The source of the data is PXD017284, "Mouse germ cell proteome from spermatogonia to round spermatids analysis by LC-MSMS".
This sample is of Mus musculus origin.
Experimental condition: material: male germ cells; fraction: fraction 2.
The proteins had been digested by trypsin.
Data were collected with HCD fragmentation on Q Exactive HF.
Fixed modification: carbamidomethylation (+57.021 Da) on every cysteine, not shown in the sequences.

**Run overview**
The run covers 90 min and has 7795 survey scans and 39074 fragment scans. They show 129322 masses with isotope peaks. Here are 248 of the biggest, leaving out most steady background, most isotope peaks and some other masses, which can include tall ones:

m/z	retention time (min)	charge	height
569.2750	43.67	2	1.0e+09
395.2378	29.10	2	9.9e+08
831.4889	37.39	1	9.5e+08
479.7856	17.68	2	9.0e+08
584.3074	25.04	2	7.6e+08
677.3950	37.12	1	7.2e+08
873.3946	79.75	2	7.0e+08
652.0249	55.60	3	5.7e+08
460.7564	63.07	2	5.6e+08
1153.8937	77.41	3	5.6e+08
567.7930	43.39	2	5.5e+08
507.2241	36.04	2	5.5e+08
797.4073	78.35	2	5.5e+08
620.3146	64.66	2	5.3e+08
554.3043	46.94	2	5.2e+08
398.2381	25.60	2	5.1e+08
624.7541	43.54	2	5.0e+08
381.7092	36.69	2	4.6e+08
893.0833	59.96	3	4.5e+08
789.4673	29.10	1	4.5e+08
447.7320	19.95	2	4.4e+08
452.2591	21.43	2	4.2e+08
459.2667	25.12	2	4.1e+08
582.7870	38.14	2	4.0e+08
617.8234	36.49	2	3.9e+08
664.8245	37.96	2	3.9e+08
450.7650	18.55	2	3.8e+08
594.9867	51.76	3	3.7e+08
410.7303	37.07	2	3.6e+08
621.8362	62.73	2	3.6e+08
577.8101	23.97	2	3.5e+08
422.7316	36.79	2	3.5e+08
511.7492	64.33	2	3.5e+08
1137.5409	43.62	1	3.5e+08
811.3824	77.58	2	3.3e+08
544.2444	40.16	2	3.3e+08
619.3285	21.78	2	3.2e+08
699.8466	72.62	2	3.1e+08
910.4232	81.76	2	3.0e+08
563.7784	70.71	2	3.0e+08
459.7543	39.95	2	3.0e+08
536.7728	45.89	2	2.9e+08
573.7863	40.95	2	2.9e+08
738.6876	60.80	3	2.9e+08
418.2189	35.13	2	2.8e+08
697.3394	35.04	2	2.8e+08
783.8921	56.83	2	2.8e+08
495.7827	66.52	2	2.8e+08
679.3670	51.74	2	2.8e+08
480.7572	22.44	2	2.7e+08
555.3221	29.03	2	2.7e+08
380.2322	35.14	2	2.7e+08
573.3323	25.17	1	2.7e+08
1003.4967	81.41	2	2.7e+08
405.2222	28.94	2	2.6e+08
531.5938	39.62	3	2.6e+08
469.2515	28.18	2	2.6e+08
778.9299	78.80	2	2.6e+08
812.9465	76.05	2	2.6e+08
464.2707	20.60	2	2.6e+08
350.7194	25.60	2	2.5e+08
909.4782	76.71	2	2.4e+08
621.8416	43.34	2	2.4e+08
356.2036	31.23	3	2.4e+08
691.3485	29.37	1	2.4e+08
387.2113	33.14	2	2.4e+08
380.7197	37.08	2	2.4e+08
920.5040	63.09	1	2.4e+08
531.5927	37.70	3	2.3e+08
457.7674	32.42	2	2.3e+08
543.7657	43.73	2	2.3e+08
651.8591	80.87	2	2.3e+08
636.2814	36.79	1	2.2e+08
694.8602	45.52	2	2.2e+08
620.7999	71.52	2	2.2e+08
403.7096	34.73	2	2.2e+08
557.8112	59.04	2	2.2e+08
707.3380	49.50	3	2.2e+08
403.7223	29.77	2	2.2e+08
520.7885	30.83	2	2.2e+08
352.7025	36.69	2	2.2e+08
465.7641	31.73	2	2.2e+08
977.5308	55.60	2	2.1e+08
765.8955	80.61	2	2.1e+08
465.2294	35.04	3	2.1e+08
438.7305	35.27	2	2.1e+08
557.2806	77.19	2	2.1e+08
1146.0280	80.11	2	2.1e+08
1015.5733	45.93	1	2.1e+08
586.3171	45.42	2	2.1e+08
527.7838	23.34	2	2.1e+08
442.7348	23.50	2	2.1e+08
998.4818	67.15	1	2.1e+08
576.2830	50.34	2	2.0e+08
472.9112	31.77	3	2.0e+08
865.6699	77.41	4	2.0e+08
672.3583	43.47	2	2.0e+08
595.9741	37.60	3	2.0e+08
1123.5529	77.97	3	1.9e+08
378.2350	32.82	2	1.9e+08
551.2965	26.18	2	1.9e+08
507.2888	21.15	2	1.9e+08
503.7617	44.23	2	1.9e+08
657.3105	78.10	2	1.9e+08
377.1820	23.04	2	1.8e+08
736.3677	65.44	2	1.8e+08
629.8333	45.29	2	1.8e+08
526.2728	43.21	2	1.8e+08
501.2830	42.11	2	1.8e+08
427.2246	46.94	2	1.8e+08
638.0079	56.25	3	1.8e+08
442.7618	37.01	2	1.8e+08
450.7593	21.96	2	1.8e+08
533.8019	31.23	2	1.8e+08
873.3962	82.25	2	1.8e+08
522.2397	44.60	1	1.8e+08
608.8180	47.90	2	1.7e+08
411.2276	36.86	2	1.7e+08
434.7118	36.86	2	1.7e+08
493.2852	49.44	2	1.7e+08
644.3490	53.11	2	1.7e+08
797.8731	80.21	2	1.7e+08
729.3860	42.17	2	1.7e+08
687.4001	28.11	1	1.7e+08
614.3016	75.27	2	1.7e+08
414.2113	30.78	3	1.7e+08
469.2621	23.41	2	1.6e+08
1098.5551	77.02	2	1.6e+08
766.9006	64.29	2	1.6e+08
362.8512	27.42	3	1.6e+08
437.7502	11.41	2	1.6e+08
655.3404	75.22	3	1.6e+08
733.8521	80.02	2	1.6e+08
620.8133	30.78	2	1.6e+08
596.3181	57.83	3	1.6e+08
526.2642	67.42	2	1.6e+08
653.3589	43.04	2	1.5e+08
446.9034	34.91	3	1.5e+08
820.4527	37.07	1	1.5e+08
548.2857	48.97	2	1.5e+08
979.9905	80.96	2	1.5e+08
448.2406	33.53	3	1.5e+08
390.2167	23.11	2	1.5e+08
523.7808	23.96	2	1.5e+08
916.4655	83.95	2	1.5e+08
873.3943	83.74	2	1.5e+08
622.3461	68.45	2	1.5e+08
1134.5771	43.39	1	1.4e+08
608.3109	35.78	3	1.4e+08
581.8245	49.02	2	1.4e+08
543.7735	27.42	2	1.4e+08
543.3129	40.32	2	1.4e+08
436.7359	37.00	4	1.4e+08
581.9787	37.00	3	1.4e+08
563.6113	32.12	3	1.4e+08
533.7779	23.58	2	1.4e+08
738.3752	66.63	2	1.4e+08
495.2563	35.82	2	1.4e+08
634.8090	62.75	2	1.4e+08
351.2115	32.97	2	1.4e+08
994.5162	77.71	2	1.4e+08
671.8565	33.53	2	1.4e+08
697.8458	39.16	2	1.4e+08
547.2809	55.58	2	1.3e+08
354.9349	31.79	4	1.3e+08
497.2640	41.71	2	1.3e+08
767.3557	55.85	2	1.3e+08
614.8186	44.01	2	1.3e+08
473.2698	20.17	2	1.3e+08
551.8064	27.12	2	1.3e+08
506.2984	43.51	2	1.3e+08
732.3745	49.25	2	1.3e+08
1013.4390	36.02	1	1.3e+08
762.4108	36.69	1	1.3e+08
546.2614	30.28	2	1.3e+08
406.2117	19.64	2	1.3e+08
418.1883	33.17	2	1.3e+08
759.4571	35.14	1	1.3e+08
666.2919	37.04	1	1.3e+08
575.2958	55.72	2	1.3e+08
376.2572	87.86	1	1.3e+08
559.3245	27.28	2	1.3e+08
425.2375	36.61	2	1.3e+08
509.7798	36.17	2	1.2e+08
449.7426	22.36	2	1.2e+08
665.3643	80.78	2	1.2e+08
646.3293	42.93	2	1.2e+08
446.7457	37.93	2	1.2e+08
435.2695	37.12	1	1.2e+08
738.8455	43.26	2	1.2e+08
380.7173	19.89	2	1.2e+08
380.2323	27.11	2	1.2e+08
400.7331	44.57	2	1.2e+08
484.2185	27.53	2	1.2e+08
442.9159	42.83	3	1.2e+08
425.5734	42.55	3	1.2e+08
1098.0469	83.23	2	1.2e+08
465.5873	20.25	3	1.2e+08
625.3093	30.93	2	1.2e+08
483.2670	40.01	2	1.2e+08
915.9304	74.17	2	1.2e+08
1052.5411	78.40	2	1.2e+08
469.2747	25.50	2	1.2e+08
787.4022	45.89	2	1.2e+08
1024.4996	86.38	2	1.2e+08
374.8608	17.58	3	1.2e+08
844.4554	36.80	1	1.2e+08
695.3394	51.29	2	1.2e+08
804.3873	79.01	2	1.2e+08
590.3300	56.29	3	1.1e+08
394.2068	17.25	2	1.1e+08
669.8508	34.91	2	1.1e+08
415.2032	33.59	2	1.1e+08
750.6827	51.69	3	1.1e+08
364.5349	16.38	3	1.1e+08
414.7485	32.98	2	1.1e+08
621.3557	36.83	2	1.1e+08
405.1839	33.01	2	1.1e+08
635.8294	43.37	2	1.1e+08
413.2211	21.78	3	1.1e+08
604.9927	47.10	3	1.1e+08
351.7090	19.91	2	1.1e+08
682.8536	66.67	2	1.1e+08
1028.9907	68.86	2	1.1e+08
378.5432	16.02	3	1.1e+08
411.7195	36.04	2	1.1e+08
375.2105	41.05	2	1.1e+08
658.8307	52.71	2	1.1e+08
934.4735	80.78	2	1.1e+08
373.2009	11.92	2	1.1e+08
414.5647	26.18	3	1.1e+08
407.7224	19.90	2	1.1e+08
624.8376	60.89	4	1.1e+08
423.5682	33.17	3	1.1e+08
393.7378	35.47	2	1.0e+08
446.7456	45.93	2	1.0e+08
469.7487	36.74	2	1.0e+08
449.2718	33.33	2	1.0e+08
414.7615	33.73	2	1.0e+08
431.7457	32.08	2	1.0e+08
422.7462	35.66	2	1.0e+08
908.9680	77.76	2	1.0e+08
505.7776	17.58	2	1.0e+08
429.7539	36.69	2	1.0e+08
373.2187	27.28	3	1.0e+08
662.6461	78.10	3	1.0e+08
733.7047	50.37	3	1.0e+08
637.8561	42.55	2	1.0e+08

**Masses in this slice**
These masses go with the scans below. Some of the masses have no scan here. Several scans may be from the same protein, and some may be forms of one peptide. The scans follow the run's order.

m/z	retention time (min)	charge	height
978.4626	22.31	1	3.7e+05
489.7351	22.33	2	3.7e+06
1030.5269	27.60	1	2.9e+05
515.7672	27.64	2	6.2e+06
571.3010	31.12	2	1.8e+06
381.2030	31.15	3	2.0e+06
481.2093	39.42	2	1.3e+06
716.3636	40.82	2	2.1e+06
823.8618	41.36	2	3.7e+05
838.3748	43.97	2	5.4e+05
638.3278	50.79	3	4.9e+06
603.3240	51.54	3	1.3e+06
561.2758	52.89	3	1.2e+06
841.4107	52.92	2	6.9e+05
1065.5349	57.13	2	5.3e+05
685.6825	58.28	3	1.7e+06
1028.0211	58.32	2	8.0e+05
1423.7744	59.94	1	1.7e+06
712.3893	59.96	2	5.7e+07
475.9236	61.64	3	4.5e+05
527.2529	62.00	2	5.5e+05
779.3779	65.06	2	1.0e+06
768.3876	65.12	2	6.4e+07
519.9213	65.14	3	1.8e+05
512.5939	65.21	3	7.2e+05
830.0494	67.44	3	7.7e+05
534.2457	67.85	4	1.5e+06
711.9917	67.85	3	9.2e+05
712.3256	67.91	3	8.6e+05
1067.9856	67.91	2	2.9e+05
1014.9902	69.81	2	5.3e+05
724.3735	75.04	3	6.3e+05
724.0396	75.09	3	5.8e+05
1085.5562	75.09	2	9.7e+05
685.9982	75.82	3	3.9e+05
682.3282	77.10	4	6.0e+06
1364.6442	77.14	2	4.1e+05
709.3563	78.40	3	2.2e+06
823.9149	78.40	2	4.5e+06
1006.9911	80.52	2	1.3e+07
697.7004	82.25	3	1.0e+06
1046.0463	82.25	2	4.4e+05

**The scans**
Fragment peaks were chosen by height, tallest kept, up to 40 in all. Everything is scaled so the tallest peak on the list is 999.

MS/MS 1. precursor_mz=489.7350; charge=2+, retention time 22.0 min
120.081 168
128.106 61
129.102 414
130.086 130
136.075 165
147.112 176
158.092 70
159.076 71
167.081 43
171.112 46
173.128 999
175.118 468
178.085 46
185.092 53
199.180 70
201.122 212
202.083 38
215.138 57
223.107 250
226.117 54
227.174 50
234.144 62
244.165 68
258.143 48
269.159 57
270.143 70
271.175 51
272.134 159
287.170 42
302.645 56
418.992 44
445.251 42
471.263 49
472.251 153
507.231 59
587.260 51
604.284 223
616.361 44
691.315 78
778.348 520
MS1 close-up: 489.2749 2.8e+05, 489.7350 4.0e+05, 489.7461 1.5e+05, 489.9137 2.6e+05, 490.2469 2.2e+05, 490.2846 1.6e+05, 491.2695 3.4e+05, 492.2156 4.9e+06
Proposed peptides:
1) SISSPSMNR (almost certain, 99%)
Source protein: Kinesin family member 13B (Kif13b, A0A286YCV9)
Fragment matches:
158.092 y1-NH3
167.081 int SP-H2O
173.128 a2
175.118 y1
185.092 int SP
201.122 b2
270.143 b3-H2O
272.134 y2-NH3
302.645 y5++
507.231 y4
587.260 y5-NH3
604.284 y5
691.315 y6
778.348 y7

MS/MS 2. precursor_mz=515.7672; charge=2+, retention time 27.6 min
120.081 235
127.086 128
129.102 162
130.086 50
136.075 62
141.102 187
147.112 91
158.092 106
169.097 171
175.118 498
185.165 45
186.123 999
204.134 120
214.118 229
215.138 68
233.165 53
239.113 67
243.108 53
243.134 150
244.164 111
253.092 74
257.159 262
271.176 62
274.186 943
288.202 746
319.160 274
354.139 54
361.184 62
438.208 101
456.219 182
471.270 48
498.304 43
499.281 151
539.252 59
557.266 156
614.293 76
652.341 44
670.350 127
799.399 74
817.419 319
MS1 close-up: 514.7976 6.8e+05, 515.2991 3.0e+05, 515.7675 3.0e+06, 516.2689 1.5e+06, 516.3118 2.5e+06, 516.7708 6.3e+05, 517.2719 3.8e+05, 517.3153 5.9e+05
Proposed peptides:
1) NVFLTHN(deam)GK (almost certain, 99%)
Source protein: Serine/threonine-protein kinase Nek3 (Nek3, Q9R0A5)
Fragment matches:
120.081 imm F
129.102 y1-H2O
130.086 y1-NH3
147.112 y1
186.123 a2
204.134 y2
214.118 b2
215.138 int LT
239.113 int TH
253.092 int HN(deam)
319.160 y3
354.139 int THN(deam)
361.184 b3
438.208 y4-H2O
456.219 y4
539.252 y5-H2O
557.266 y5
652.341 y6-H2O
670.350 y6
817.419 y7

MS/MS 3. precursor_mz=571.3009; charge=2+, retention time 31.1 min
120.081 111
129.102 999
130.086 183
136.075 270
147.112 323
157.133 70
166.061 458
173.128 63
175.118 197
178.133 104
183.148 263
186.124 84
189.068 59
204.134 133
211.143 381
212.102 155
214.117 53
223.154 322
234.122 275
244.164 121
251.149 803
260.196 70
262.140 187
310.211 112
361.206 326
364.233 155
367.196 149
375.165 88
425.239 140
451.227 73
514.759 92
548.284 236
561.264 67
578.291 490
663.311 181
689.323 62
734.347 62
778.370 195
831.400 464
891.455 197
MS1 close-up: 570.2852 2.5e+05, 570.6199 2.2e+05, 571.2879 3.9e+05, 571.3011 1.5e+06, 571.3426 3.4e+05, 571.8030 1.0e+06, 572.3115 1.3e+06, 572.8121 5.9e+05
Proposed peptides:
1) IHIAEPNYGK (almost certain, 99%)
Source protein: Ribonucleoside-diphosphate reductase large subunit (Rrm1, P07742)
Fragment matches:
129.102 y1-H2O
130.086 y1-NH3
136.075 imm Y
147.112 y1
186.124 y2-H2O
204.134 y2
223.154 a2
251.149 b2
364.233 b3
367.196 y3
375.165 int PNY
451.227 int HIAE
514.759 y9++
561.264 y5-NH3
578.291 y5
689.323 y6-H2O
778.370 y7
891.455 y8

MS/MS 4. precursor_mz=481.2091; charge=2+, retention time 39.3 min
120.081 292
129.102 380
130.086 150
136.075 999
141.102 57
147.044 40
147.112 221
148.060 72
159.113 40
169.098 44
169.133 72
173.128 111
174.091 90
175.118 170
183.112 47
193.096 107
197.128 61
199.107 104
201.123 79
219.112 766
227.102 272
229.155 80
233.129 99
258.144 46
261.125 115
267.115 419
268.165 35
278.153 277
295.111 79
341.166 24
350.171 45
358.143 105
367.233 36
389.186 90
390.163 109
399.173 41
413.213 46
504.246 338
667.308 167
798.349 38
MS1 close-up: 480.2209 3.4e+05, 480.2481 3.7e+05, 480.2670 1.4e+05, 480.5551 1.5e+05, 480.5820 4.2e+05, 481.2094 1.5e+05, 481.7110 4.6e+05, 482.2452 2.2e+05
Proposed peptides:
1) YMYPEMK (almost certain, 99%)
Source protein: DENN domain-containing protein 11 (Dennd11, Q3UHG7)
Fragment matches:
129.102 y1-H2O
130.086 y1-NH3
136.075 imm Y
147.112 y1
199.107 int PE-CO
227.102 int PE
261.125 y2-NH3
267.115 a2
278.153 y2
295.111 b2
358.143 int PEM
389.186 y3-H2O
390.163 int YPE
504.246 y4
667.308 y5
798.349 y6

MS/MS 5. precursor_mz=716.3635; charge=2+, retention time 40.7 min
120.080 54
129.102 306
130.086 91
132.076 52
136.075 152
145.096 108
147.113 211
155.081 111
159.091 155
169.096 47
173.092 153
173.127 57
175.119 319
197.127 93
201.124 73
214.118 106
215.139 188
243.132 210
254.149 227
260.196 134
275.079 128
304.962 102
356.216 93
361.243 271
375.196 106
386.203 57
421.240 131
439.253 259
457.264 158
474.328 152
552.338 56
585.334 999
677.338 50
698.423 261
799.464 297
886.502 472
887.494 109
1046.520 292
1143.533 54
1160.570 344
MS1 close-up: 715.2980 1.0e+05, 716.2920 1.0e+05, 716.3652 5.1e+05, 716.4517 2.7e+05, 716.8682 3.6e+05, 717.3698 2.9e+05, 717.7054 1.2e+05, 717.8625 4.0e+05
Proposed peptides:
1) ATVNCSTIPIAER (almost certain, 99%)
Source protein: Nuclear pore complex protein Nup88 (Nup88, Q8CEC0)
Fragment matches:
145.096 a2
155.081 b2-H2O
173.092 b2
173.127 int TV-CO
175.119 y1
197.127 int TI-H2O
201.124 int TV
214.118 int VN
215.139 int TI
254.149 b3-H2O
275.079 int NC
375.196 y3
386.203 b4
585.334 y5
698.423 y6
799.464 y7
886.502 y8
1046.520 y9
1143.533 y10-NH3
1160.570 y10

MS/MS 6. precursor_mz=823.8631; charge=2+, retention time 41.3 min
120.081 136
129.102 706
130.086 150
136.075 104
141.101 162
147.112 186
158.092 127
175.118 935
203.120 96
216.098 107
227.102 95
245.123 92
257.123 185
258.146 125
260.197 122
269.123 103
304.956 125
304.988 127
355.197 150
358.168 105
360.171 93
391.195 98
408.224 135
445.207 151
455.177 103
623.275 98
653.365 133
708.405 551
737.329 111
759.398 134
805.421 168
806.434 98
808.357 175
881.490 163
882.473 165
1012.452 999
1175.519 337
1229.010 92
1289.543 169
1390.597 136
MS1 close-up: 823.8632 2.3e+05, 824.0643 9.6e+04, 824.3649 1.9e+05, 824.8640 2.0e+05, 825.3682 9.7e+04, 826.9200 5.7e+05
Proposed peptides:
1) AGQTNYGFANSTMER (almost certain, 99%)
Source protein: Fatty acid synthase (Fasn, P19096)
Fragment matches:
120.081 imm F
136.075 imm Y
158.092 y1-NH3
175.118 y1
216.098 int TN
257.123 b3
358.168 b4
623.275 y5
737.329 y6
808.357 y7
1012.452 y9
1175.519 y10
1289.543 y11
1390.597 y12

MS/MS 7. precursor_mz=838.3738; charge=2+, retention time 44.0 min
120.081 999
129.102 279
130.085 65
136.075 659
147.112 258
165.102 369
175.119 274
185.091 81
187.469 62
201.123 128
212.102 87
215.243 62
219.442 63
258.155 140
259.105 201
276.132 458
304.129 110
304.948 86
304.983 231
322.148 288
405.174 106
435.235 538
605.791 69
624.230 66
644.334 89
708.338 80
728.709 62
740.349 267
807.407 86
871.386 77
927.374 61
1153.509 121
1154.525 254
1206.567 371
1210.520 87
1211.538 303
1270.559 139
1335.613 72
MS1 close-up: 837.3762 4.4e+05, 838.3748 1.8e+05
Proposed peptides:
1) FQEPSSQYSLADM(ox)R isolated at M+1 (more likely than not, 80%)
Source protein: Protein shortage in chiasmata 1 ortholog (Shoc1, A2ALV5), if the peptide is right
Fragment matches:
120.081 imm F
136.075 imm Y
175.119 y1
185.091 int PS
201.123 int SL
258.155 y2-CH4SO
259.105 b2-NH3
276.132 b2
322.148 y2
405.174 b3
644.334 y6-CH4SO
708.338 y6
871.386 y7
1206.567 y11-CH4SO
1270.559 y11
1335.613 y12-CH4SO

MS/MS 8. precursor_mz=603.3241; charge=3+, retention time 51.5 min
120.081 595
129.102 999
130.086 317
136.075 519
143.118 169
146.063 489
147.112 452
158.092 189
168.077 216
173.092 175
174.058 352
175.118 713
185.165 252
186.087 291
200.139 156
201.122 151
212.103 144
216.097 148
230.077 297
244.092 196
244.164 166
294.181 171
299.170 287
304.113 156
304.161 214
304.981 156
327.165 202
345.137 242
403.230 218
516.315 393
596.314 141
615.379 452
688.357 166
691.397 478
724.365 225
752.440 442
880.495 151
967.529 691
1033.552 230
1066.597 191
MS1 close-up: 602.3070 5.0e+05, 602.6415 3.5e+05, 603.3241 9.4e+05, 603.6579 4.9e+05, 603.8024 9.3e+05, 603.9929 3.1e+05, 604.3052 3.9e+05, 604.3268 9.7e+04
Proposed peptides:
1) QGLVTDQVSQHVLVER (almost certain, 99%)
Source protein: Centromere protein T (Cenpt, Q3TJM4)
Fragment matches:
158.092 a2
168.077 b2-H2O
175.118 y1
186.087 b2
299.170 b3
304.161 y2
345.137 int TDQ
403.230 y3
516.315 y4
615.379 y5
724.365 b7-H2O
752.440 y6
880.495 y7
967.529 y8
1066.597 y9

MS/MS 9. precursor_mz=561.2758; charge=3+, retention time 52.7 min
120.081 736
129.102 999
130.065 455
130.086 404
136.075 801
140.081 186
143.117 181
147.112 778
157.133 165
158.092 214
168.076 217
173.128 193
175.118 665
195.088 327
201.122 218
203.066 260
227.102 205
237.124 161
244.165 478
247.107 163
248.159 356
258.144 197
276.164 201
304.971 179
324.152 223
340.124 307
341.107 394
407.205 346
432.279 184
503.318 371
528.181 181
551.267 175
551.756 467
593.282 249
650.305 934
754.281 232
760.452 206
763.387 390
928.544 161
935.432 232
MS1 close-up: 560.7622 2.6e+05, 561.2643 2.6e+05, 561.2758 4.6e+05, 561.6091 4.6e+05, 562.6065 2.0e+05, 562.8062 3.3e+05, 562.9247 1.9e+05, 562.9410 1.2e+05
Proposed peptides:
1) SN(deam)MGHPEPASGLAALTK (almost certain, 98%)
Source protein: Fatty acid synthase (Fasn, P19096)
Fragment matches:
129.102 y1-H2O
130.086 y1-NH3
147.112 y1
203.066 b2
248.159 y2
258.144 int SGL
324.152 int PEP
432.279 y4
503.318 y5
528.181 b5
754.281 b7
760.452 y8
928.544 y10

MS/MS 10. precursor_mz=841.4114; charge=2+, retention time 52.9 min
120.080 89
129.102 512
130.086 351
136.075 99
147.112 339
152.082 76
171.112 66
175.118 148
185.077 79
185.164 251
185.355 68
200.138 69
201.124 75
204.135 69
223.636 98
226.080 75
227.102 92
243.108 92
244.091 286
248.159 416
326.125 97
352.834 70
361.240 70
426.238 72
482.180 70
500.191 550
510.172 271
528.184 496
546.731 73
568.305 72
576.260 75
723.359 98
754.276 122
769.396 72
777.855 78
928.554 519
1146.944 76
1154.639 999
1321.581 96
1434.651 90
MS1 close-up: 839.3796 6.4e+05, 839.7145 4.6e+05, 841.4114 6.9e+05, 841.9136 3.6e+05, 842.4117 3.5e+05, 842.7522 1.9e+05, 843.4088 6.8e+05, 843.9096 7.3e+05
Same neutral mass as scan 9, in a different charge state and at about the same time. Shared peaks include that scan's b5, b7, y1, y2 and y10.
Proposed peptides:
1) SN(deam)MGHPEPASGLAALTK (more likely than not, 80%)
Source protein: Fatty acid synthase (Fasn, P19096), if the peptide is right
Fragment matches:
129.102 y1-H2O
130.086 y1-NH3
147.112 y1
171.112 int GL
227.102 int PE
248.159 y2
326.125 int MGH
361.240 y3
500.191 a5
510.172 b5-H2O
528.184 b5
754.276 b7
928.554 y10
1154.639 y12
1321.581 b14
1434.651 b15

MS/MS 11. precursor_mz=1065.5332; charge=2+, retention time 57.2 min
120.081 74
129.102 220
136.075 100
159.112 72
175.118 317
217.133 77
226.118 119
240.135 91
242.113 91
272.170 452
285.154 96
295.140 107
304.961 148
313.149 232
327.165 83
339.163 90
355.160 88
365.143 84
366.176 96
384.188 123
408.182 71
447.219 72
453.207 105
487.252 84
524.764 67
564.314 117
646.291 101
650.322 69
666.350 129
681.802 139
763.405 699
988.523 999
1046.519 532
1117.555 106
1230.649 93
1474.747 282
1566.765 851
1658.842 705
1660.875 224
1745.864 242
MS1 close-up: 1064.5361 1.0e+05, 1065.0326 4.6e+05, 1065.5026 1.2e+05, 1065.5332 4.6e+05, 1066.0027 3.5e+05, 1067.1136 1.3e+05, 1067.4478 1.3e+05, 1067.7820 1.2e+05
Proposed peptides:
1) SGPAASPSPFLEPQPPPAEPR isolated at M+1 (almost certain, 99%)
Source protein: Centromere protein T (Cenpt, Q3TJM4)
Fragment matches:
120.081 imm F
175.118 y1
226.118 int PQ
240.135 int PAA
242.113 b3
272.170 y2
285.154 a4
295.140 b4-H2O
313.149 b4
327.165 int PAAS
355.160 int EPQ
366.176 b5-H2O
384.188 b5
453.207 b6-H2O
487.252 int PFLE
666.350 y6
763.405 y7
988.523 y9
1117.555 y10
1230.649 y11
1474.747 y13
1658.842 y15
1745.864 y16

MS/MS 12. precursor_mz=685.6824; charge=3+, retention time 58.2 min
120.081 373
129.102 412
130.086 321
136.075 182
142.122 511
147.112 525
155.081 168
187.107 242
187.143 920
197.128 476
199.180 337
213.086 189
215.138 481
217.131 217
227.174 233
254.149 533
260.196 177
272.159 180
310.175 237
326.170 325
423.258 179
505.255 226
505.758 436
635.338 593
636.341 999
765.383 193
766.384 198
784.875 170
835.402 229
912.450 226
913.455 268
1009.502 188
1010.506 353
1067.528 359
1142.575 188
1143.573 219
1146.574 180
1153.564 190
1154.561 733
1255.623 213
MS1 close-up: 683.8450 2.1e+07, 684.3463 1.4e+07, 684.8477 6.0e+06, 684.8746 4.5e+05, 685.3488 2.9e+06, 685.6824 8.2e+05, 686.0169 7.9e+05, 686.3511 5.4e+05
Proposed peptides:
1) ASILTSSFTAEDDRGGSVIK isolated at M+1 (highly likely, 90%)
Source protein: Serine/threonine-protein kinase Nek3 (Nek3, Q9R0A5)
Fragment matches:
120.081 imm F
129.102 y1-H2O
130.086 y1-NH3
147.112 y1
215.138 y4-NH3++
254.149 b3-H2O
260.196 y2
272.159 b3
784.875 y15++
835.402 y16++
1146.574 y11

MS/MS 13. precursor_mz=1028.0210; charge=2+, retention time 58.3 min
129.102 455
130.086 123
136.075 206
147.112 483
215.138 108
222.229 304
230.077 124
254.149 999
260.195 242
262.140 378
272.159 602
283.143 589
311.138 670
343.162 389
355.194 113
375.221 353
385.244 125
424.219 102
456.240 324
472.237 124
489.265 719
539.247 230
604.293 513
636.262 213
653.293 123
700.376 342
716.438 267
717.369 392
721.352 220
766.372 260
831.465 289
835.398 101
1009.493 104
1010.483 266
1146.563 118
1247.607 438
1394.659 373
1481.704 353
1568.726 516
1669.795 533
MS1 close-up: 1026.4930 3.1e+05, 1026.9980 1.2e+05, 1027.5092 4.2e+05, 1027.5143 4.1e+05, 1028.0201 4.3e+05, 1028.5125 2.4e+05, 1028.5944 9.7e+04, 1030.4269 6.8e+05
Proposed peptides:
1) ASILTSSFTAEDDRGGSVIK isolated at M+1 (almost certain, 99%)
Source protein: Serine/threonine-protein kinase Nek3 (Nek3, Q9R0A5)
Fragment matches:
129.102 y1-H2O
130.086 y1-NH3
147.112 y1
254.149 b3-H2O
260.195 y2
272.159 b3
385.244 b4
716.438 y7
831.465 y8
835.398 y16++
1146.563 y11
1247.607 y12
1394.659 y13
1481.704 y14
1568.726 y15
1669.795 y16

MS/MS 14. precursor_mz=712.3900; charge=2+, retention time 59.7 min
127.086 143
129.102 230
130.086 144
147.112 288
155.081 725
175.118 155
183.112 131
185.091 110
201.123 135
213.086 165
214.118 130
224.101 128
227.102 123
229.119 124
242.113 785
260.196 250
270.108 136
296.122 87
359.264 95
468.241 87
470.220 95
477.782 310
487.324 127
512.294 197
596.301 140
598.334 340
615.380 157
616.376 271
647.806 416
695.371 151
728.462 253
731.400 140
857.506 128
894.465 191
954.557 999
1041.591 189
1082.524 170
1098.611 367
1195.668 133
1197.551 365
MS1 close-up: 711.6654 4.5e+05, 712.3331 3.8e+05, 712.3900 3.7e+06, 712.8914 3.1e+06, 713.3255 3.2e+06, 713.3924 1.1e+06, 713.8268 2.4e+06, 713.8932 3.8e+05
Proposed peptides:
1) LDPGSPELQQVLK (almost certain, 99%)
Source protein: Fatty acid synthase (Fasn, P19096)
Fragment matches:
127.086 int PG-CO
129.102 y1-H2O
130.086 y1-NH3
147.112 y1
155.081 int PG
185.091 int SP
201.123 a2
213.086 int DP
224.101 int PGS-H2O
227.102 int PE
229.119 b2
242.113 int PGS
260.196 y2
270.108 int DPG
359.264 y3
468.241 int PELQ
470.220 b5
477.782 y8++
487.324 y4
512.294 y9-H2O++
596.301 int PELQQ
598.334 y11++
615.380 y5
695.371 int PELQQV
728.462 y6
857.506 y7
954.557 y8
1041.591 y9
1098.611 y10
1195.668 y11

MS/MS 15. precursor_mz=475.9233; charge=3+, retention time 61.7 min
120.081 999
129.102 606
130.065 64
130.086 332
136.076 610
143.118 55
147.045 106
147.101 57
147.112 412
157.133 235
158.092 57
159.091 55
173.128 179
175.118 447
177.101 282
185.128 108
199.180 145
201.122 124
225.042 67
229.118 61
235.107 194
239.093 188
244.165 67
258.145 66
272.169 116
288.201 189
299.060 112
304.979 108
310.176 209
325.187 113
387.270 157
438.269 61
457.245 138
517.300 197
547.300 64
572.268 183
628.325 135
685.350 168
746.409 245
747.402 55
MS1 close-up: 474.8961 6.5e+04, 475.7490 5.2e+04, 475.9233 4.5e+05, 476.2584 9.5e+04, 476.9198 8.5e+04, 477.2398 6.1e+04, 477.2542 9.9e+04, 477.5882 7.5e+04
Proposed peptides:
1) KLEEQIIDFYK (almost certain, 99%)
Source protein: Septin-14 (Septin14, Q9DA97)
Fragment matches:
120.081 imm F
129.102 y1-H2O
130.086 y1-NH3
136.076 imm Y
147.112 y1
201.122 int ID-CO
229.118 int ID
310.176 y2
457.245 y3
572.268 y4
628.325 b5
685.350 y5
Another precursor seems to contribute: IPGGIIEDSCVLR (3+, m/z 476.92): y1 175.118, y2 288.201, b4 325.187, y3 387.270, b5 438.269, y4 547.300

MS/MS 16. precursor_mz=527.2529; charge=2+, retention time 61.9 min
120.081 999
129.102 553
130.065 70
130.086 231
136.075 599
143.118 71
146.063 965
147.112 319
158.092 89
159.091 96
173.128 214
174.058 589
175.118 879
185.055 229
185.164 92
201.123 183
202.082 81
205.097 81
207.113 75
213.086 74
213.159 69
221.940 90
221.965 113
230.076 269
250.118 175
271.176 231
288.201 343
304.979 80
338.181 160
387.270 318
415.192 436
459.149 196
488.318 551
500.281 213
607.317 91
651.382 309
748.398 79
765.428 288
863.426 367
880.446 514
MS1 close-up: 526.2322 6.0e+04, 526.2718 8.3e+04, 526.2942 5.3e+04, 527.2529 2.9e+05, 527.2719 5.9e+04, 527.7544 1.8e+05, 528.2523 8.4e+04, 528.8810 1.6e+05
Proposed peptides:
1) (ac)-MDNYTVLR (almost certain, 99%)
Source protein: Serine/threonine-protein kinase Nek3 (Nek3, Q9R0A5)
Fragment matches:
136.075 imm Y
146.063 a1
158.092 y1-NH3
173.128 int TV-CO
174.058 b1
175.118 y1
185.164 int VL-CO
201.123 int TV
202.082 int DN-CO
213.159 int VL
230.076 int DN
271.176 y2-NH3
288.201 y2
387.270 y3
488.318 y4
651.382 y5
748.398 y6-NH3
765.428 y6
863.426 y7-NH3
880.446 y7

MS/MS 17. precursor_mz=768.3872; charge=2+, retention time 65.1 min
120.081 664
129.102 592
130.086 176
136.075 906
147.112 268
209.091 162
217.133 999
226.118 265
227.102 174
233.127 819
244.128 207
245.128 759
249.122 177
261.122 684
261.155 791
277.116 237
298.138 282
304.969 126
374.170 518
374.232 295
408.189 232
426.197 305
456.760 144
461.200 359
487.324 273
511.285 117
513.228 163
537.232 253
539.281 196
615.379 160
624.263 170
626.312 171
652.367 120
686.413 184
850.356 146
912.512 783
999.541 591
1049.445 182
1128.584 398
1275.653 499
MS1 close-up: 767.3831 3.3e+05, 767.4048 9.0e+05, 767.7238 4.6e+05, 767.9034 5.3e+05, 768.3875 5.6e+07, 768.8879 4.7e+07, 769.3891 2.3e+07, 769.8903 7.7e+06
Proposed peptides:
1) YPFESPEAQLLNK (almost certain, 98%)
Source protein: Ribonucleoside-diphosphate reductase large subunit (Rrm1, P07742)
Fragment matches:
120.081 imm F
129.102 y1-H2O
130.086 y1-NH3
136.075 imm Y
147.112 y1
209.091 int PE-H2O
217.133 int PF-CO
227.102 int PE
233.127 a2
244.128 y2-NH3
245.128 int PF
249.122 int FE-CO
261.122 b2
261.155 y2
277.116 int FE
298.138 int PEA
374.170 int PFE
408.189 b3
426.197 int PEAQ
456.760 y8++
461.200 int PFES
487.324 y4
537.232 b4
539.281 int PEAQL
615.379 y5
624.263 b5
652.367 int PEAQLL
686.413 y6
850.356 b7
912.512 y8
999.541 y9
1049.445 b9
1128.584 y10
1275.653 y11

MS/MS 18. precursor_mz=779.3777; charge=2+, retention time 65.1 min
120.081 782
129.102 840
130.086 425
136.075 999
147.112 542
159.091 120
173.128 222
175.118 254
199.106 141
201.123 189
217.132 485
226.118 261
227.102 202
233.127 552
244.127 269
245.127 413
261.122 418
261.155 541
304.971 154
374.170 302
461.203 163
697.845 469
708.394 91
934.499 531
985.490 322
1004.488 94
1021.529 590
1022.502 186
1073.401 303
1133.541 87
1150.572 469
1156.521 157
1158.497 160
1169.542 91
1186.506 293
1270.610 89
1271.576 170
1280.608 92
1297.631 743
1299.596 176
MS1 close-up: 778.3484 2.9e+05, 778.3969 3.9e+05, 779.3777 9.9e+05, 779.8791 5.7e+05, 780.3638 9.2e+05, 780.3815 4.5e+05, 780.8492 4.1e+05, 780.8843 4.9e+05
Compared with scan 17, this peptide measures about 21.98 Da heavier. Recurring here: that scan's b2, y1 and y2. Moved by the same mass: scan 17's y8 to 934.499, y9 to 1021.529, y10 to 1150.572.
Proposed peptides:
1) YPFESPEAQLLNK and a sodium ion in place of a proton (+21.982 Da), position not fixed by the fragments (highly likely, 90%)
Source protein: Ribonucleoside-diphosphate reductase large subunit (Rrm1, P07742)
Fragment matches:
120.081 imm F
129.102 y1-H2O
130.086 y1-NH3
136.075 imm Y
147.112 y1
217.132 int PF-CO
233.127 a2
244.127 y2-NH3
245.127 int PF
261.122 b2
261.155 y2
374.170 int PFE
461.203 int PFES
697.845 y12++
934.499 y8
1004.488 y9-NH3
1021.529 y9
1133.541 y10-NH3
1150.572 y10
1280.608 y11-NH3

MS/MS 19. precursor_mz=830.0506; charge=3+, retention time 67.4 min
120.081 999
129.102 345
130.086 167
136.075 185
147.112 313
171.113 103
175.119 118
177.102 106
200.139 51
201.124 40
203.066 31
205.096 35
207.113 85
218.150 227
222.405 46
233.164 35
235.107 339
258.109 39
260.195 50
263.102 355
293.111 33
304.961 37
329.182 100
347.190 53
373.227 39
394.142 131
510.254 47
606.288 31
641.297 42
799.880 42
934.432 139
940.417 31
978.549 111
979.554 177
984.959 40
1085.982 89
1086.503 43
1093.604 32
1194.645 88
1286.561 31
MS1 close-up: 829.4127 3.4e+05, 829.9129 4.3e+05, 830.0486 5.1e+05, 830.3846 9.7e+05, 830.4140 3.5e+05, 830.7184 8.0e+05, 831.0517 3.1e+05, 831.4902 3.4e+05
Proposed peptides:
1) LGFSDTGPDNRPVSFQEMYEAK (highly likely, 90%)
Source protein: Septin-14 (Septin14, Q9DA97)
Fragment matches:
120.081 imm F
129.102 y1-H2O
130.086 y1-NH3
136.075 imm Y
147.112 y1
171.113 b2
177.102 int GF-CO
200.139 y2-H2O
201.124 y2-NH3
203.066 int SD
205.096 int GF
207.113 int FS-CO
218.150 y2
235.107 int FS
258.109 int QE
293.111 int YE
329.182 y3-H2O
347.190 y3
510.254 y4
641.297 y5
799.880 y13++
934.432 y16++
984.959 y17++
1085.982 y19++

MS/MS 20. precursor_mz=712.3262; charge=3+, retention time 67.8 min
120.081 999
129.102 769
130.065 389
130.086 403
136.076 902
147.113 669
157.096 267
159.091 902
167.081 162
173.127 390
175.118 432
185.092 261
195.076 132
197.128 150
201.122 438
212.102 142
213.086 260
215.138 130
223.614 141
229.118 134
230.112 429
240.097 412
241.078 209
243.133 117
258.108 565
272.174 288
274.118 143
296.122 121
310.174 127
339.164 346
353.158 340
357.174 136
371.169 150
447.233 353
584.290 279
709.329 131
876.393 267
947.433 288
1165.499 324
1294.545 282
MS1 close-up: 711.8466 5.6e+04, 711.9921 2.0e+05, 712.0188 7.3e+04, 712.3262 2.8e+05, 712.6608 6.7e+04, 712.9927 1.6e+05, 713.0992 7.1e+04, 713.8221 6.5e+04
Proposed peptides:
1) QEVPSWLESMAYEHHYK isolated at M+1 (almost certain, 99%)
Source protein: ATP-dependent RNA helicase DDX3Y (Ddx3y, Q62095)
Fragment matches:
129.102 y1-H2O
130.086 y1-NH3
136.076 imm Y
147.113 y1
157.096 int PS-CO
159.091 imm W
167.081 int PS-H2O
185.092 int PS
197.128 int VP
201.122 int EV-CO
215.138 int LE-CO
229.118 int EV
230.112 a2
240.097 b2-H2O
241.078 b2-NH3
243.133 int LE
258.108 b2
274.118 int SW
310.174 y2
339.164 b3-H2O
353.158 int PSW-H2O
357.174 b3
371.169 int PSW
447.233 y3
584.290 y4
709.329 b6-H2O
876.393 y6
947.433 y7
1165.499 y9
1294.545 y10

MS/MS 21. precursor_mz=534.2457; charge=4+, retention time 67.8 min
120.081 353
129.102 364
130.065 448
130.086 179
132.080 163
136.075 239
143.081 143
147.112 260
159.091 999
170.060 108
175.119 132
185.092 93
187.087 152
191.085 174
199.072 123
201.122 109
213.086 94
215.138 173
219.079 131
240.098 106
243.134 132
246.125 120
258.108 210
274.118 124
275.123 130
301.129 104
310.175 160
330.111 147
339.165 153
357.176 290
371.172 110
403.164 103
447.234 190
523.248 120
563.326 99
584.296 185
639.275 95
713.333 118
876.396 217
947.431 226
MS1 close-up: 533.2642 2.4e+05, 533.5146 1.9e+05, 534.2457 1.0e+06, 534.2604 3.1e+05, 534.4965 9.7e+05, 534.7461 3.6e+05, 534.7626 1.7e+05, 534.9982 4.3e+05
Proposed peptides:
1) QEVPSWLESMAYEHHYK (almost certain, 99%)
Source protein: ATP-dependent RNA helicase DDX3Y (Ddx3y, Q62095)
Fragment matches:
129.102 y1-H2O
130.086 y1-NH3
136.075 imm Y
147.112 y1
159.091 imm W
185.092 int PS
191.085 int SM-CO
215.138 int LE-CO
219.079 int SM
240.098 b2-H2O
243.134 int LE
246.125 int SW-CO
258.108 b2
274.118 int SW
275.123 int HH
301.129 int HY
310.175 y2
339.165 b3-H2O
357.176 b3
371.172 int PSW
447.234 y3
523.248 b5-H2O
584.296 y4
713.333 y5
876.396 y6
947.431 y7

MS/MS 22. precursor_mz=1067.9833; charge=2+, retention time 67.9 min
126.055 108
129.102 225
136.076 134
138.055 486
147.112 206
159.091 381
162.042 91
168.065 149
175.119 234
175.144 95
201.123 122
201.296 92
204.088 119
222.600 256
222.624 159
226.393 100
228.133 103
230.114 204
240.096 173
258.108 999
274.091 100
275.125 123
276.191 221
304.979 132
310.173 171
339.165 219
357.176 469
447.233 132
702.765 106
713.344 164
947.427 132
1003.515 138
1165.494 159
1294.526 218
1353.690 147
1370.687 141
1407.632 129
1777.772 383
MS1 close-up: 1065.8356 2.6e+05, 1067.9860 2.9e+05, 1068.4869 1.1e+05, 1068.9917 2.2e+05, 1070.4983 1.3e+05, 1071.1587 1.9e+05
Proposed peptides:
1) QEVPSWLESMAYEHHYK isolated at M+1 (almost certain, 99%)
Source protein: ATP-dependent RNA helicase DDX3Y (Ddx3y, Q62095)
Fragment matches:
129.102 y1-H2O
136.076 imm Y
147.112 y1
159.091 imm W
230.114 a2
240.096 b2-H2O
258.108 b2
275.125 int HH
310.173 y2
339.165 b3-H2O
357.176 b3
447.233 y3
713.344 y5
947.427 y7
1165.494 y9
1294.526 y10
1407.632 y11
1777.772 y14

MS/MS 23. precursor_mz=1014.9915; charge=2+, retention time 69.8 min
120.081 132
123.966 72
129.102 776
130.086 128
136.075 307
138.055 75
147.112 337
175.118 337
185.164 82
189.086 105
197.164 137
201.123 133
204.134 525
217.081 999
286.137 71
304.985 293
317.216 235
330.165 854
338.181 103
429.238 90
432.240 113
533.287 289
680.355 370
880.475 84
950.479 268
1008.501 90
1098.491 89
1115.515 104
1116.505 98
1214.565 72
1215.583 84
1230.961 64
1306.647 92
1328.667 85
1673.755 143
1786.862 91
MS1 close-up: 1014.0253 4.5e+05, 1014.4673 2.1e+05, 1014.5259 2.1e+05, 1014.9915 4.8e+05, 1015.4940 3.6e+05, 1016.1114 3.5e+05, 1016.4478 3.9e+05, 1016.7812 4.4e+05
Proposed peptides:
1) SELVTESQM(ox)QSIFTDIGK (almost certain, 99%)
Source protein: Nuclear pore complex protein Nup160 (Nup160, Q9Z0W3)
Fragment matches:
120.081 imm F
129.102 y1-H2O
130.086 y1-NH3
147.112 y1
189.086 a2
201.123 int VT
204.134 y2
217.081 b2
286.137 int DIG
317.216 y3
330.165 b3
429.238 b4
432.240 y4
533.287 y5
680.355 y6
880.475 y8

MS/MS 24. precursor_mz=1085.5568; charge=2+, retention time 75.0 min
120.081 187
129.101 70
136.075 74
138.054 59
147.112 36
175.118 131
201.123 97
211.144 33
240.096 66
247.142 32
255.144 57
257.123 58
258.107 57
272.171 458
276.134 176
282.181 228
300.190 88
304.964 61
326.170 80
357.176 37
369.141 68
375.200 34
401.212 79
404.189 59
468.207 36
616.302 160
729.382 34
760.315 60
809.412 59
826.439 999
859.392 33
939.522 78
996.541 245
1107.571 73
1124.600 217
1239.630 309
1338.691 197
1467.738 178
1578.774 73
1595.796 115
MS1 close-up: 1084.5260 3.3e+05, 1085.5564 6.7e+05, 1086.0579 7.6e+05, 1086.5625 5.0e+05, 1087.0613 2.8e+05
Proposed peptides:
1) LSVFQQEVDQGLPLSQEPR (almost certain, 99%)
Source protein: Centromere protein T (Cenpt, Q3TJM4)
Fragment matches:
120.081 imm F
175.118 y1
201.123 b2
211.144 int LP
240.096 int QE-H2O
247.142 int VF
255.144 y2-NH3
257.123 int QQ
258.107 int QE
272.171 y2
276.134 int FQ
282.181 b3-H2O
300.190 b3
357.176 int QEV
375.200 int VFQ
401.212 y3
404.189 int FQQ
616.302 y5
729.382 y6
809.412 y7-NH3
826.439 y7
939.522 y8
996.541 y9
1107.571 y10-NH3
1124.600 y10
1239.630 y11
1338.691 y12
1467.738 y13
1578.774 y14-NH3
1595.796 y14

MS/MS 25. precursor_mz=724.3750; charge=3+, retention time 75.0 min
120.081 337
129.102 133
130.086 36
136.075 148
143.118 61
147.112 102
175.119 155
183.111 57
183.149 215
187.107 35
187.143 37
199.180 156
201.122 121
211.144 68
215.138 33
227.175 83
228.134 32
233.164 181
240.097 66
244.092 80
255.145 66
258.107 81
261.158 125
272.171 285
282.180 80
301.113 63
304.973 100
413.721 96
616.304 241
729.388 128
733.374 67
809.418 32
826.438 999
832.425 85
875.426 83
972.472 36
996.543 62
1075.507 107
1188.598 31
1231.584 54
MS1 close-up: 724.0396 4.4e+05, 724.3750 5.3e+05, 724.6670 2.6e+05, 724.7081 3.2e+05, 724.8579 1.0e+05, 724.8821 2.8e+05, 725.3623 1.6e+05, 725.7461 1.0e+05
Proposed peptides:
1) LSVFQQEVDQGLPLSQEPR isolated at M+1 (almost certain, 99%)
Source protein: Centromere protein T (Cenpt, Q3TJM4)
Fragment matches:
120.081 imm F
175.119 y1
183.111 b2-H2O
183.149 int LP-CO
187.107 int SV
201.122 b2
211.144 int LP
240.097 int QE-H2O
244.092 int DQ
255.145 y2-NH3
258.107 int QE
272.171 y2
282.180 b3-H2O
301.113 int DQG
413.721 y7++
616.304 y5
729.388 y6
809.418 y7-NH3
826.438 y7
832.425 b7
996.543 y9
1231.584 b11

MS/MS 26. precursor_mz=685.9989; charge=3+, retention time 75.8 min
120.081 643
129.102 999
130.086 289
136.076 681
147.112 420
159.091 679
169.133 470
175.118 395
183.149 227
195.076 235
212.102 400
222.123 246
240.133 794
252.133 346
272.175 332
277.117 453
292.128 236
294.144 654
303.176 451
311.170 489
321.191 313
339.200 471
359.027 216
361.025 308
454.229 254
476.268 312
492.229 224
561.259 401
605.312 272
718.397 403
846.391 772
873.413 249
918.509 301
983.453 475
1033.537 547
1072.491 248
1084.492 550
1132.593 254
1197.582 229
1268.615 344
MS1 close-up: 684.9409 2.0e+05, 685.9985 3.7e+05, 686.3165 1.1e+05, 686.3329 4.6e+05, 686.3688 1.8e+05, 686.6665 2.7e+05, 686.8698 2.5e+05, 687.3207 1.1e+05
Proposed peptides:
1) NPVWYQALTHGLN(deam)EEQR (almost certain, 98%)
Source protein: Importin-7 (Ipo7, Q9EPL8)
Fragment matches:
136.076 imm Y
159.091 imm W
175.118 y1
195.076 b2-NH3
212.102 b2
292.128 int YQ
294.144 b3-NH3
303.176 y2
311.170 b3
492.229 y8++
561.259 y4
846.391 y7
873.413 y14++
983.453 y8
1084.492 y9
1197.582 y10
1268.615 y11

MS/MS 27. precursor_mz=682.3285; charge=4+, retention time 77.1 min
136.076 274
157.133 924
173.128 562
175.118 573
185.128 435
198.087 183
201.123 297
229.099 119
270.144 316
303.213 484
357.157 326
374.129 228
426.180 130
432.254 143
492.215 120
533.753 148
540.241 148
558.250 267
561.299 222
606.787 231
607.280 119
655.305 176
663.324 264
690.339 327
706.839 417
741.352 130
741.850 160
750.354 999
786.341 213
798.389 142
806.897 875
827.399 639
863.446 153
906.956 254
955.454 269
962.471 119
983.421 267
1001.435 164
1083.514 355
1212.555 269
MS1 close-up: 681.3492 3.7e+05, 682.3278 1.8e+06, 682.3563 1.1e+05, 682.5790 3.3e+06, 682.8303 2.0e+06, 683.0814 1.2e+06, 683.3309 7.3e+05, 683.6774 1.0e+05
Proposed peptides:
1) ALGSNDPMQSILSSLEQQHEEEKR (almost certain, 99%)
Source protein: Kinesin family member 13B (Kif13b, A0A286YCV9)
Fragment matches:
157.133 a2
173.128 int SI-CO
175.118 y1
185.128 b2
201.123 int SI
229.099 int PM
303.213 y2
357.157 int PMQ
374.129 int GSND
432.254 y3
540.241 b6-H2O
558.250 b6
561.299 y4
606.787 y9++
655.305 b7
663.324 y10++
690.339 y5
706.839 y11++
741.352 y12-H2O++
741.850 y12-H2O++ iso1
750.354 y12++
786.341 b8
798.389 y13-NH3++
806.897 y13++
827.399 y6
863.446 y14++
906.956 y15++
955.454 y7
962.471 y16-NH3++
983.421 b10-H2O
1001.435 b10
1083.514 y8
1212.555 y9

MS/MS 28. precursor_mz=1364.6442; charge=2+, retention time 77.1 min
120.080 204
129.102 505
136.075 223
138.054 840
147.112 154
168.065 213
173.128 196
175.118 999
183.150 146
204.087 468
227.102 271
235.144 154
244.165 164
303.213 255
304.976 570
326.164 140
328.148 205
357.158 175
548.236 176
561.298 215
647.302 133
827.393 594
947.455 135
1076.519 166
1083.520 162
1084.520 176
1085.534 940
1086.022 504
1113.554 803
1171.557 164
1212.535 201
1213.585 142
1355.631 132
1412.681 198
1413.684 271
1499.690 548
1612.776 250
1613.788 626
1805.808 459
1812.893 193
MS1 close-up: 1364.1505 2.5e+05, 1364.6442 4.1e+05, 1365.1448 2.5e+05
Proposed peptides:
1) ALGSNDPMQ(deam)SILSSLEQQHEEEKR isolated at M+1 (more likely than not, 80%)
2) ALGSN(deam)DPMQSILSSLEQQHEEEKR isolated at M+1 (less likely, 10%)
Source protein: Kinesin family member 13B (Kif13b, A0A286YCV9)
Fragment matches, assuming the first:
175.118 y1
303.213 y2
561.298 y4
827.393 y6
1076.519 y18-H2O++
1083.520 y8
1084.520 y8 iso1
1085.534 y18++
1355.631 precursor-NH3++
1412.681 y11
1413.684 y11 iso1
1499.690 y12
1612.776 y13
1613.788 y13 iso1
1812.893 y15

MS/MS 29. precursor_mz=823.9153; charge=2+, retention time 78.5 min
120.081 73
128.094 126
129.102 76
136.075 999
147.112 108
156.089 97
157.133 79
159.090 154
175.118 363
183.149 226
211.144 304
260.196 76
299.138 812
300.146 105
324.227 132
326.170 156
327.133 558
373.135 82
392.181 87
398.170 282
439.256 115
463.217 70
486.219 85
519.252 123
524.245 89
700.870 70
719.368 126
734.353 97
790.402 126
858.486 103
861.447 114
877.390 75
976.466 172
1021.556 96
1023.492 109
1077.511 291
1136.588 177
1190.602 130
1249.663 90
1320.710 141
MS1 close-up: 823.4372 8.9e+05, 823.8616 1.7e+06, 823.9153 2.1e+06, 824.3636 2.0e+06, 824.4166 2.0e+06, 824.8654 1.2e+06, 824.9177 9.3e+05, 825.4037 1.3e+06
Proposed peptides:
1) YYAIDYLQEDIIK (almost certain, 99%)
Source protein: Protein shortage in chiasmata 1 ortholog (Shoc1, A2ALV5)
Fragment matches:
129.102 y1-H2O
136.075 imm Y
147.112 y1
260.196 y2
299.138 a2
327.133 b2
373.135 int QED
392.181 int IDY
398.170 b3
463.217 int YAID
486.219 int LQED
858.486 y7
1021.556 y8
1136.588 y9
1249.663 y10
1320.710 y11

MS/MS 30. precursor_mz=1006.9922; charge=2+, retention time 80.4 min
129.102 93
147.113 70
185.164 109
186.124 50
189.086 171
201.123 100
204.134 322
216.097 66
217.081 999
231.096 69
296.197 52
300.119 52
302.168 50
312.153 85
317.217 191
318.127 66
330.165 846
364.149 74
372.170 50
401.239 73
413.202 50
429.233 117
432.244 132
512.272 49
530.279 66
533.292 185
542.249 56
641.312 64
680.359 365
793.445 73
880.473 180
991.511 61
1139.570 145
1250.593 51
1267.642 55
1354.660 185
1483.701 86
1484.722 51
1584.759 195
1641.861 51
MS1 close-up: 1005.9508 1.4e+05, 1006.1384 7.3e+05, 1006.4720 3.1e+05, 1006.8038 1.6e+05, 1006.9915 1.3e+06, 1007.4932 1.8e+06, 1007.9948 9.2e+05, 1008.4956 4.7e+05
Compared with scan 23, the neutral mass is about 16.00 Da lighter. Shared peaks include scan 23's b4, y1, y2, y3, y4, y5, y6 and y8.
Proposed peptides:
1) SELVTESQMQSIFTDIGK (almost certain, 99%)
Source protein: Nuclear pore complex protein Nup160 (Nup160, Q9Z0W3)
Fragment matches:
129.102 y1-H2O
147.113 y1
186.124 y2-H2O
189.086 a2
201.123 int VT
204.134 y2
216.097 int SQ
217.081 b2
231.096 int TE
300.119 int TES-H2O
302.168 a3
312.153 b3-H2O
317.217 y3
318.127 int TES
330.165 b3
364.149 int FTD
401.239 a4
429.233 b4
432.244 y4
512.272 b5-H2O
530.279 b5
533.292 y5
641.312 b6-H2O
680.359 y6
793.445 y7
880.473 y8
991.511 y9-NH3
1139.570 y10
1250.593 y11-NH3
1267.642 y11
1354.660 y12
1483.701 y13
1584.759 y14

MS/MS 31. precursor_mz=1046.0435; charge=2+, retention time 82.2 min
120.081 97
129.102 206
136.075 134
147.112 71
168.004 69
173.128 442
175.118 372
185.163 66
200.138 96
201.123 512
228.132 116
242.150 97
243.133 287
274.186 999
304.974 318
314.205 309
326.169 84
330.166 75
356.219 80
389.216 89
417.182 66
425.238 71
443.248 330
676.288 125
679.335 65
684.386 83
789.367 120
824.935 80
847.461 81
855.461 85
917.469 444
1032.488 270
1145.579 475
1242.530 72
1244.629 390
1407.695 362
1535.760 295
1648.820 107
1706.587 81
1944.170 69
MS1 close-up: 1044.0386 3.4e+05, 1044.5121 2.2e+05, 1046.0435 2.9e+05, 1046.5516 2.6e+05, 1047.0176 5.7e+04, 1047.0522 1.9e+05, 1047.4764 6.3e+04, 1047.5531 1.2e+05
Proposed peptides:
1) TVLELQYVLDKLGDDDVR (almost certain, 99%)
Source protein: Caprin-1 (Caprin1, Q60865)
Fragment matches:
136.075 imm Y
173.128 a2
175.118 y1
201.123 b2
242.150 int LQ
243.133 int LE
274.186 y2
314.205 b3
356.219 int LEL
389.216 y3
425.238 b4-H2O
443.248 b4
676.288 y6
684.386 b6
789.367 y7
824.935 y14++
847.461 b7
917.469 y8
1032.488 y9
1145.579 y10
1244.629 y11
1407.695 y12
1535.760 y13

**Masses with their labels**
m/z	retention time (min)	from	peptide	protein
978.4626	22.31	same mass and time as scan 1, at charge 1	SISSPSMNR	Kif13b
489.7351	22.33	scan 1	SISSPSMNR	Kif13b
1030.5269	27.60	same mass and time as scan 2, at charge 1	NVFLTHN(deam)GK	Nek3
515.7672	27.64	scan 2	NVFLTHN(deam)GK	Nek3
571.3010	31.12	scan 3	IHIAEPNYGK	Rrm1
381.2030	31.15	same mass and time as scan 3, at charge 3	IHIAEPNYGK	Rrm1
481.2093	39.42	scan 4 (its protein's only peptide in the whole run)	YMYPEMK	Dennd11 (rests on one peptide)
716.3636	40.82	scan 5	ATVNCSTIPIAER	Nup88
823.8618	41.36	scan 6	AGQTNYGFANSTMER	Fasn
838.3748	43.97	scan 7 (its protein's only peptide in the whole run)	FQEPSSQYSLADM(ox)R isolated at M+1 (uncertain)	Shoc1, if the peptide is right (rests on one peptide)
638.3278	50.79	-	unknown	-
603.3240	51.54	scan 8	QGLVTDQVSQHVLVER	Cenpt
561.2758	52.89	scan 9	SN(deam)MGHPEPASGLAALTK	Fasn
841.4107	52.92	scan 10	SN(deam)MGHPEPASGLAALTK (uncertain)	Fasn, if the peptide is right
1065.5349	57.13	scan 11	SGPAASPSPFLEPQPPPAEPR isolated at M+1	Cenpt
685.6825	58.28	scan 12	ASILTSSFTAEDDRGGSVIK isolated at M+1	Nek3
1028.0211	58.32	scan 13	ASILTSSFTAEDDRGGSVIK isolated at M+1	Nek3
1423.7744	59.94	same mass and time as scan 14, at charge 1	LDPGSPELQQVLK	Fasn
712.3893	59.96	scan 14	LDPGSPELQQVLK	Fasn
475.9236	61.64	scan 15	KLEEQIIDFYK	Septin14
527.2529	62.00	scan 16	(ac)-MDNYTVLR	Nek3
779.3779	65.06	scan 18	YPFESPEAQLLNK, carrying a sodium ion in place of a proton (+21.982 Da) at an undetermined site	Rrm1
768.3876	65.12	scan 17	YPFESPEAQLLNK	Rrm1
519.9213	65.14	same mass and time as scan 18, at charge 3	YPFESPEAQLLNK, carrying a sodium ion in place of a proton (+21.982 Da) at an undetermined site	Rrm1
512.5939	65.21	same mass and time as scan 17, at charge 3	YPFESPEAQLLNK	Rrm1
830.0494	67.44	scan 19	LGFSDTGPDNRPVSFQEMYEAK	Septin14
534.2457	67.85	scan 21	QEVPSWLESMAYEHHYK	Ddx3y
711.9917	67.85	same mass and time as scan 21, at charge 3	QEVPSWLESMAYEHHYK	Ddx3y
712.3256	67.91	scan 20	QEVPSWLESMAYEHHYK isolated at M+1	Ddx3y
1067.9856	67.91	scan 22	QEVPSWLESMAYEHHYK isolated at M+1	Ddx3y
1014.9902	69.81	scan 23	SELVTESQM(ox)QSIFTDIGK	Nup160
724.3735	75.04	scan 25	LSVFQQEVDQGLPLSQEPR isolated at M+1	Cenpt
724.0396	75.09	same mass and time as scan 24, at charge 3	LSVFQQEVDQGLPLSQEPR	Cenpt
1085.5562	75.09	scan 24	LSVFQQEVDQGLPLSQEPR	Cenpt
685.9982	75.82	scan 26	NPVWYQALTHGLN(deam)EEQR	Ipo7
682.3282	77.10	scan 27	ALGSNDPMQSILSSLEQQHEEEKR	Kif13b
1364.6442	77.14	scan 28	ALGSNDPMQ(deam)SILSSLEQQHEEEKR isolated at M+1 (uncertain)	Kif13b
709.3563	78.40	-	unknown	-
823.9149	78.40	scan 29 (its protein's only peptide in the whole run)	YYAIDYLQEDIIK	Shoc1 (rests on one peptide)
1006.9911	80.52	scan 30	SELVTESQMQSIFTDIGK	Nup160
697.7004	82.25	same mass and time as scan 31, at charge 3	TVLELQYVLDKLGDDDVR	Caprin1
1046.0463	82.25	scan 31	TVLELQYVLDKLGDDDVR	Caprin1

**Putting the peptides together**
- Scans 1, 27 and 28: 2 peptides of Kinesin family member 13B (Kif13b, A0A286YCV9). These scans cover residues 600-623 and 1378-1386 of its 1847 residues.
- Scans 2, 12, 13 and 16: 3 peptides of Serine/threonine-protein kinase Nek3 (Nek3, Q9R0A5). These scans cover residues 1-8, 130-138 and 378-397 of its 511 residues.
- Scans 3, 17 and 18: 2 peptides of Ribonucleoside-diphosphate reductase large subunit (Rrm1, P07742). These scans cover residues 517-529 and 710-719 of its 792 residues.
- Scans 6, 9 and 14: 3 peptides of Fatty acid synthase (Fasn, P19096). These scans cover residues 327-343, 1479-1491 and 2022-2036 of its 2504 residues. Scan 10 may belong here too.
- Scans 8, 11, 24 and 25: 3 peptides of Centromere protein T (Cenpt, Q3TJM4). These scans cover residues 160-178, 308-328 and 476-491 of its 515 residues.
- Scans 15 and 19: 2 peptides of Septin-14 (Septin14, Q9DA97). These scans cover residues 314-335 and 396-406 of its 430 residues.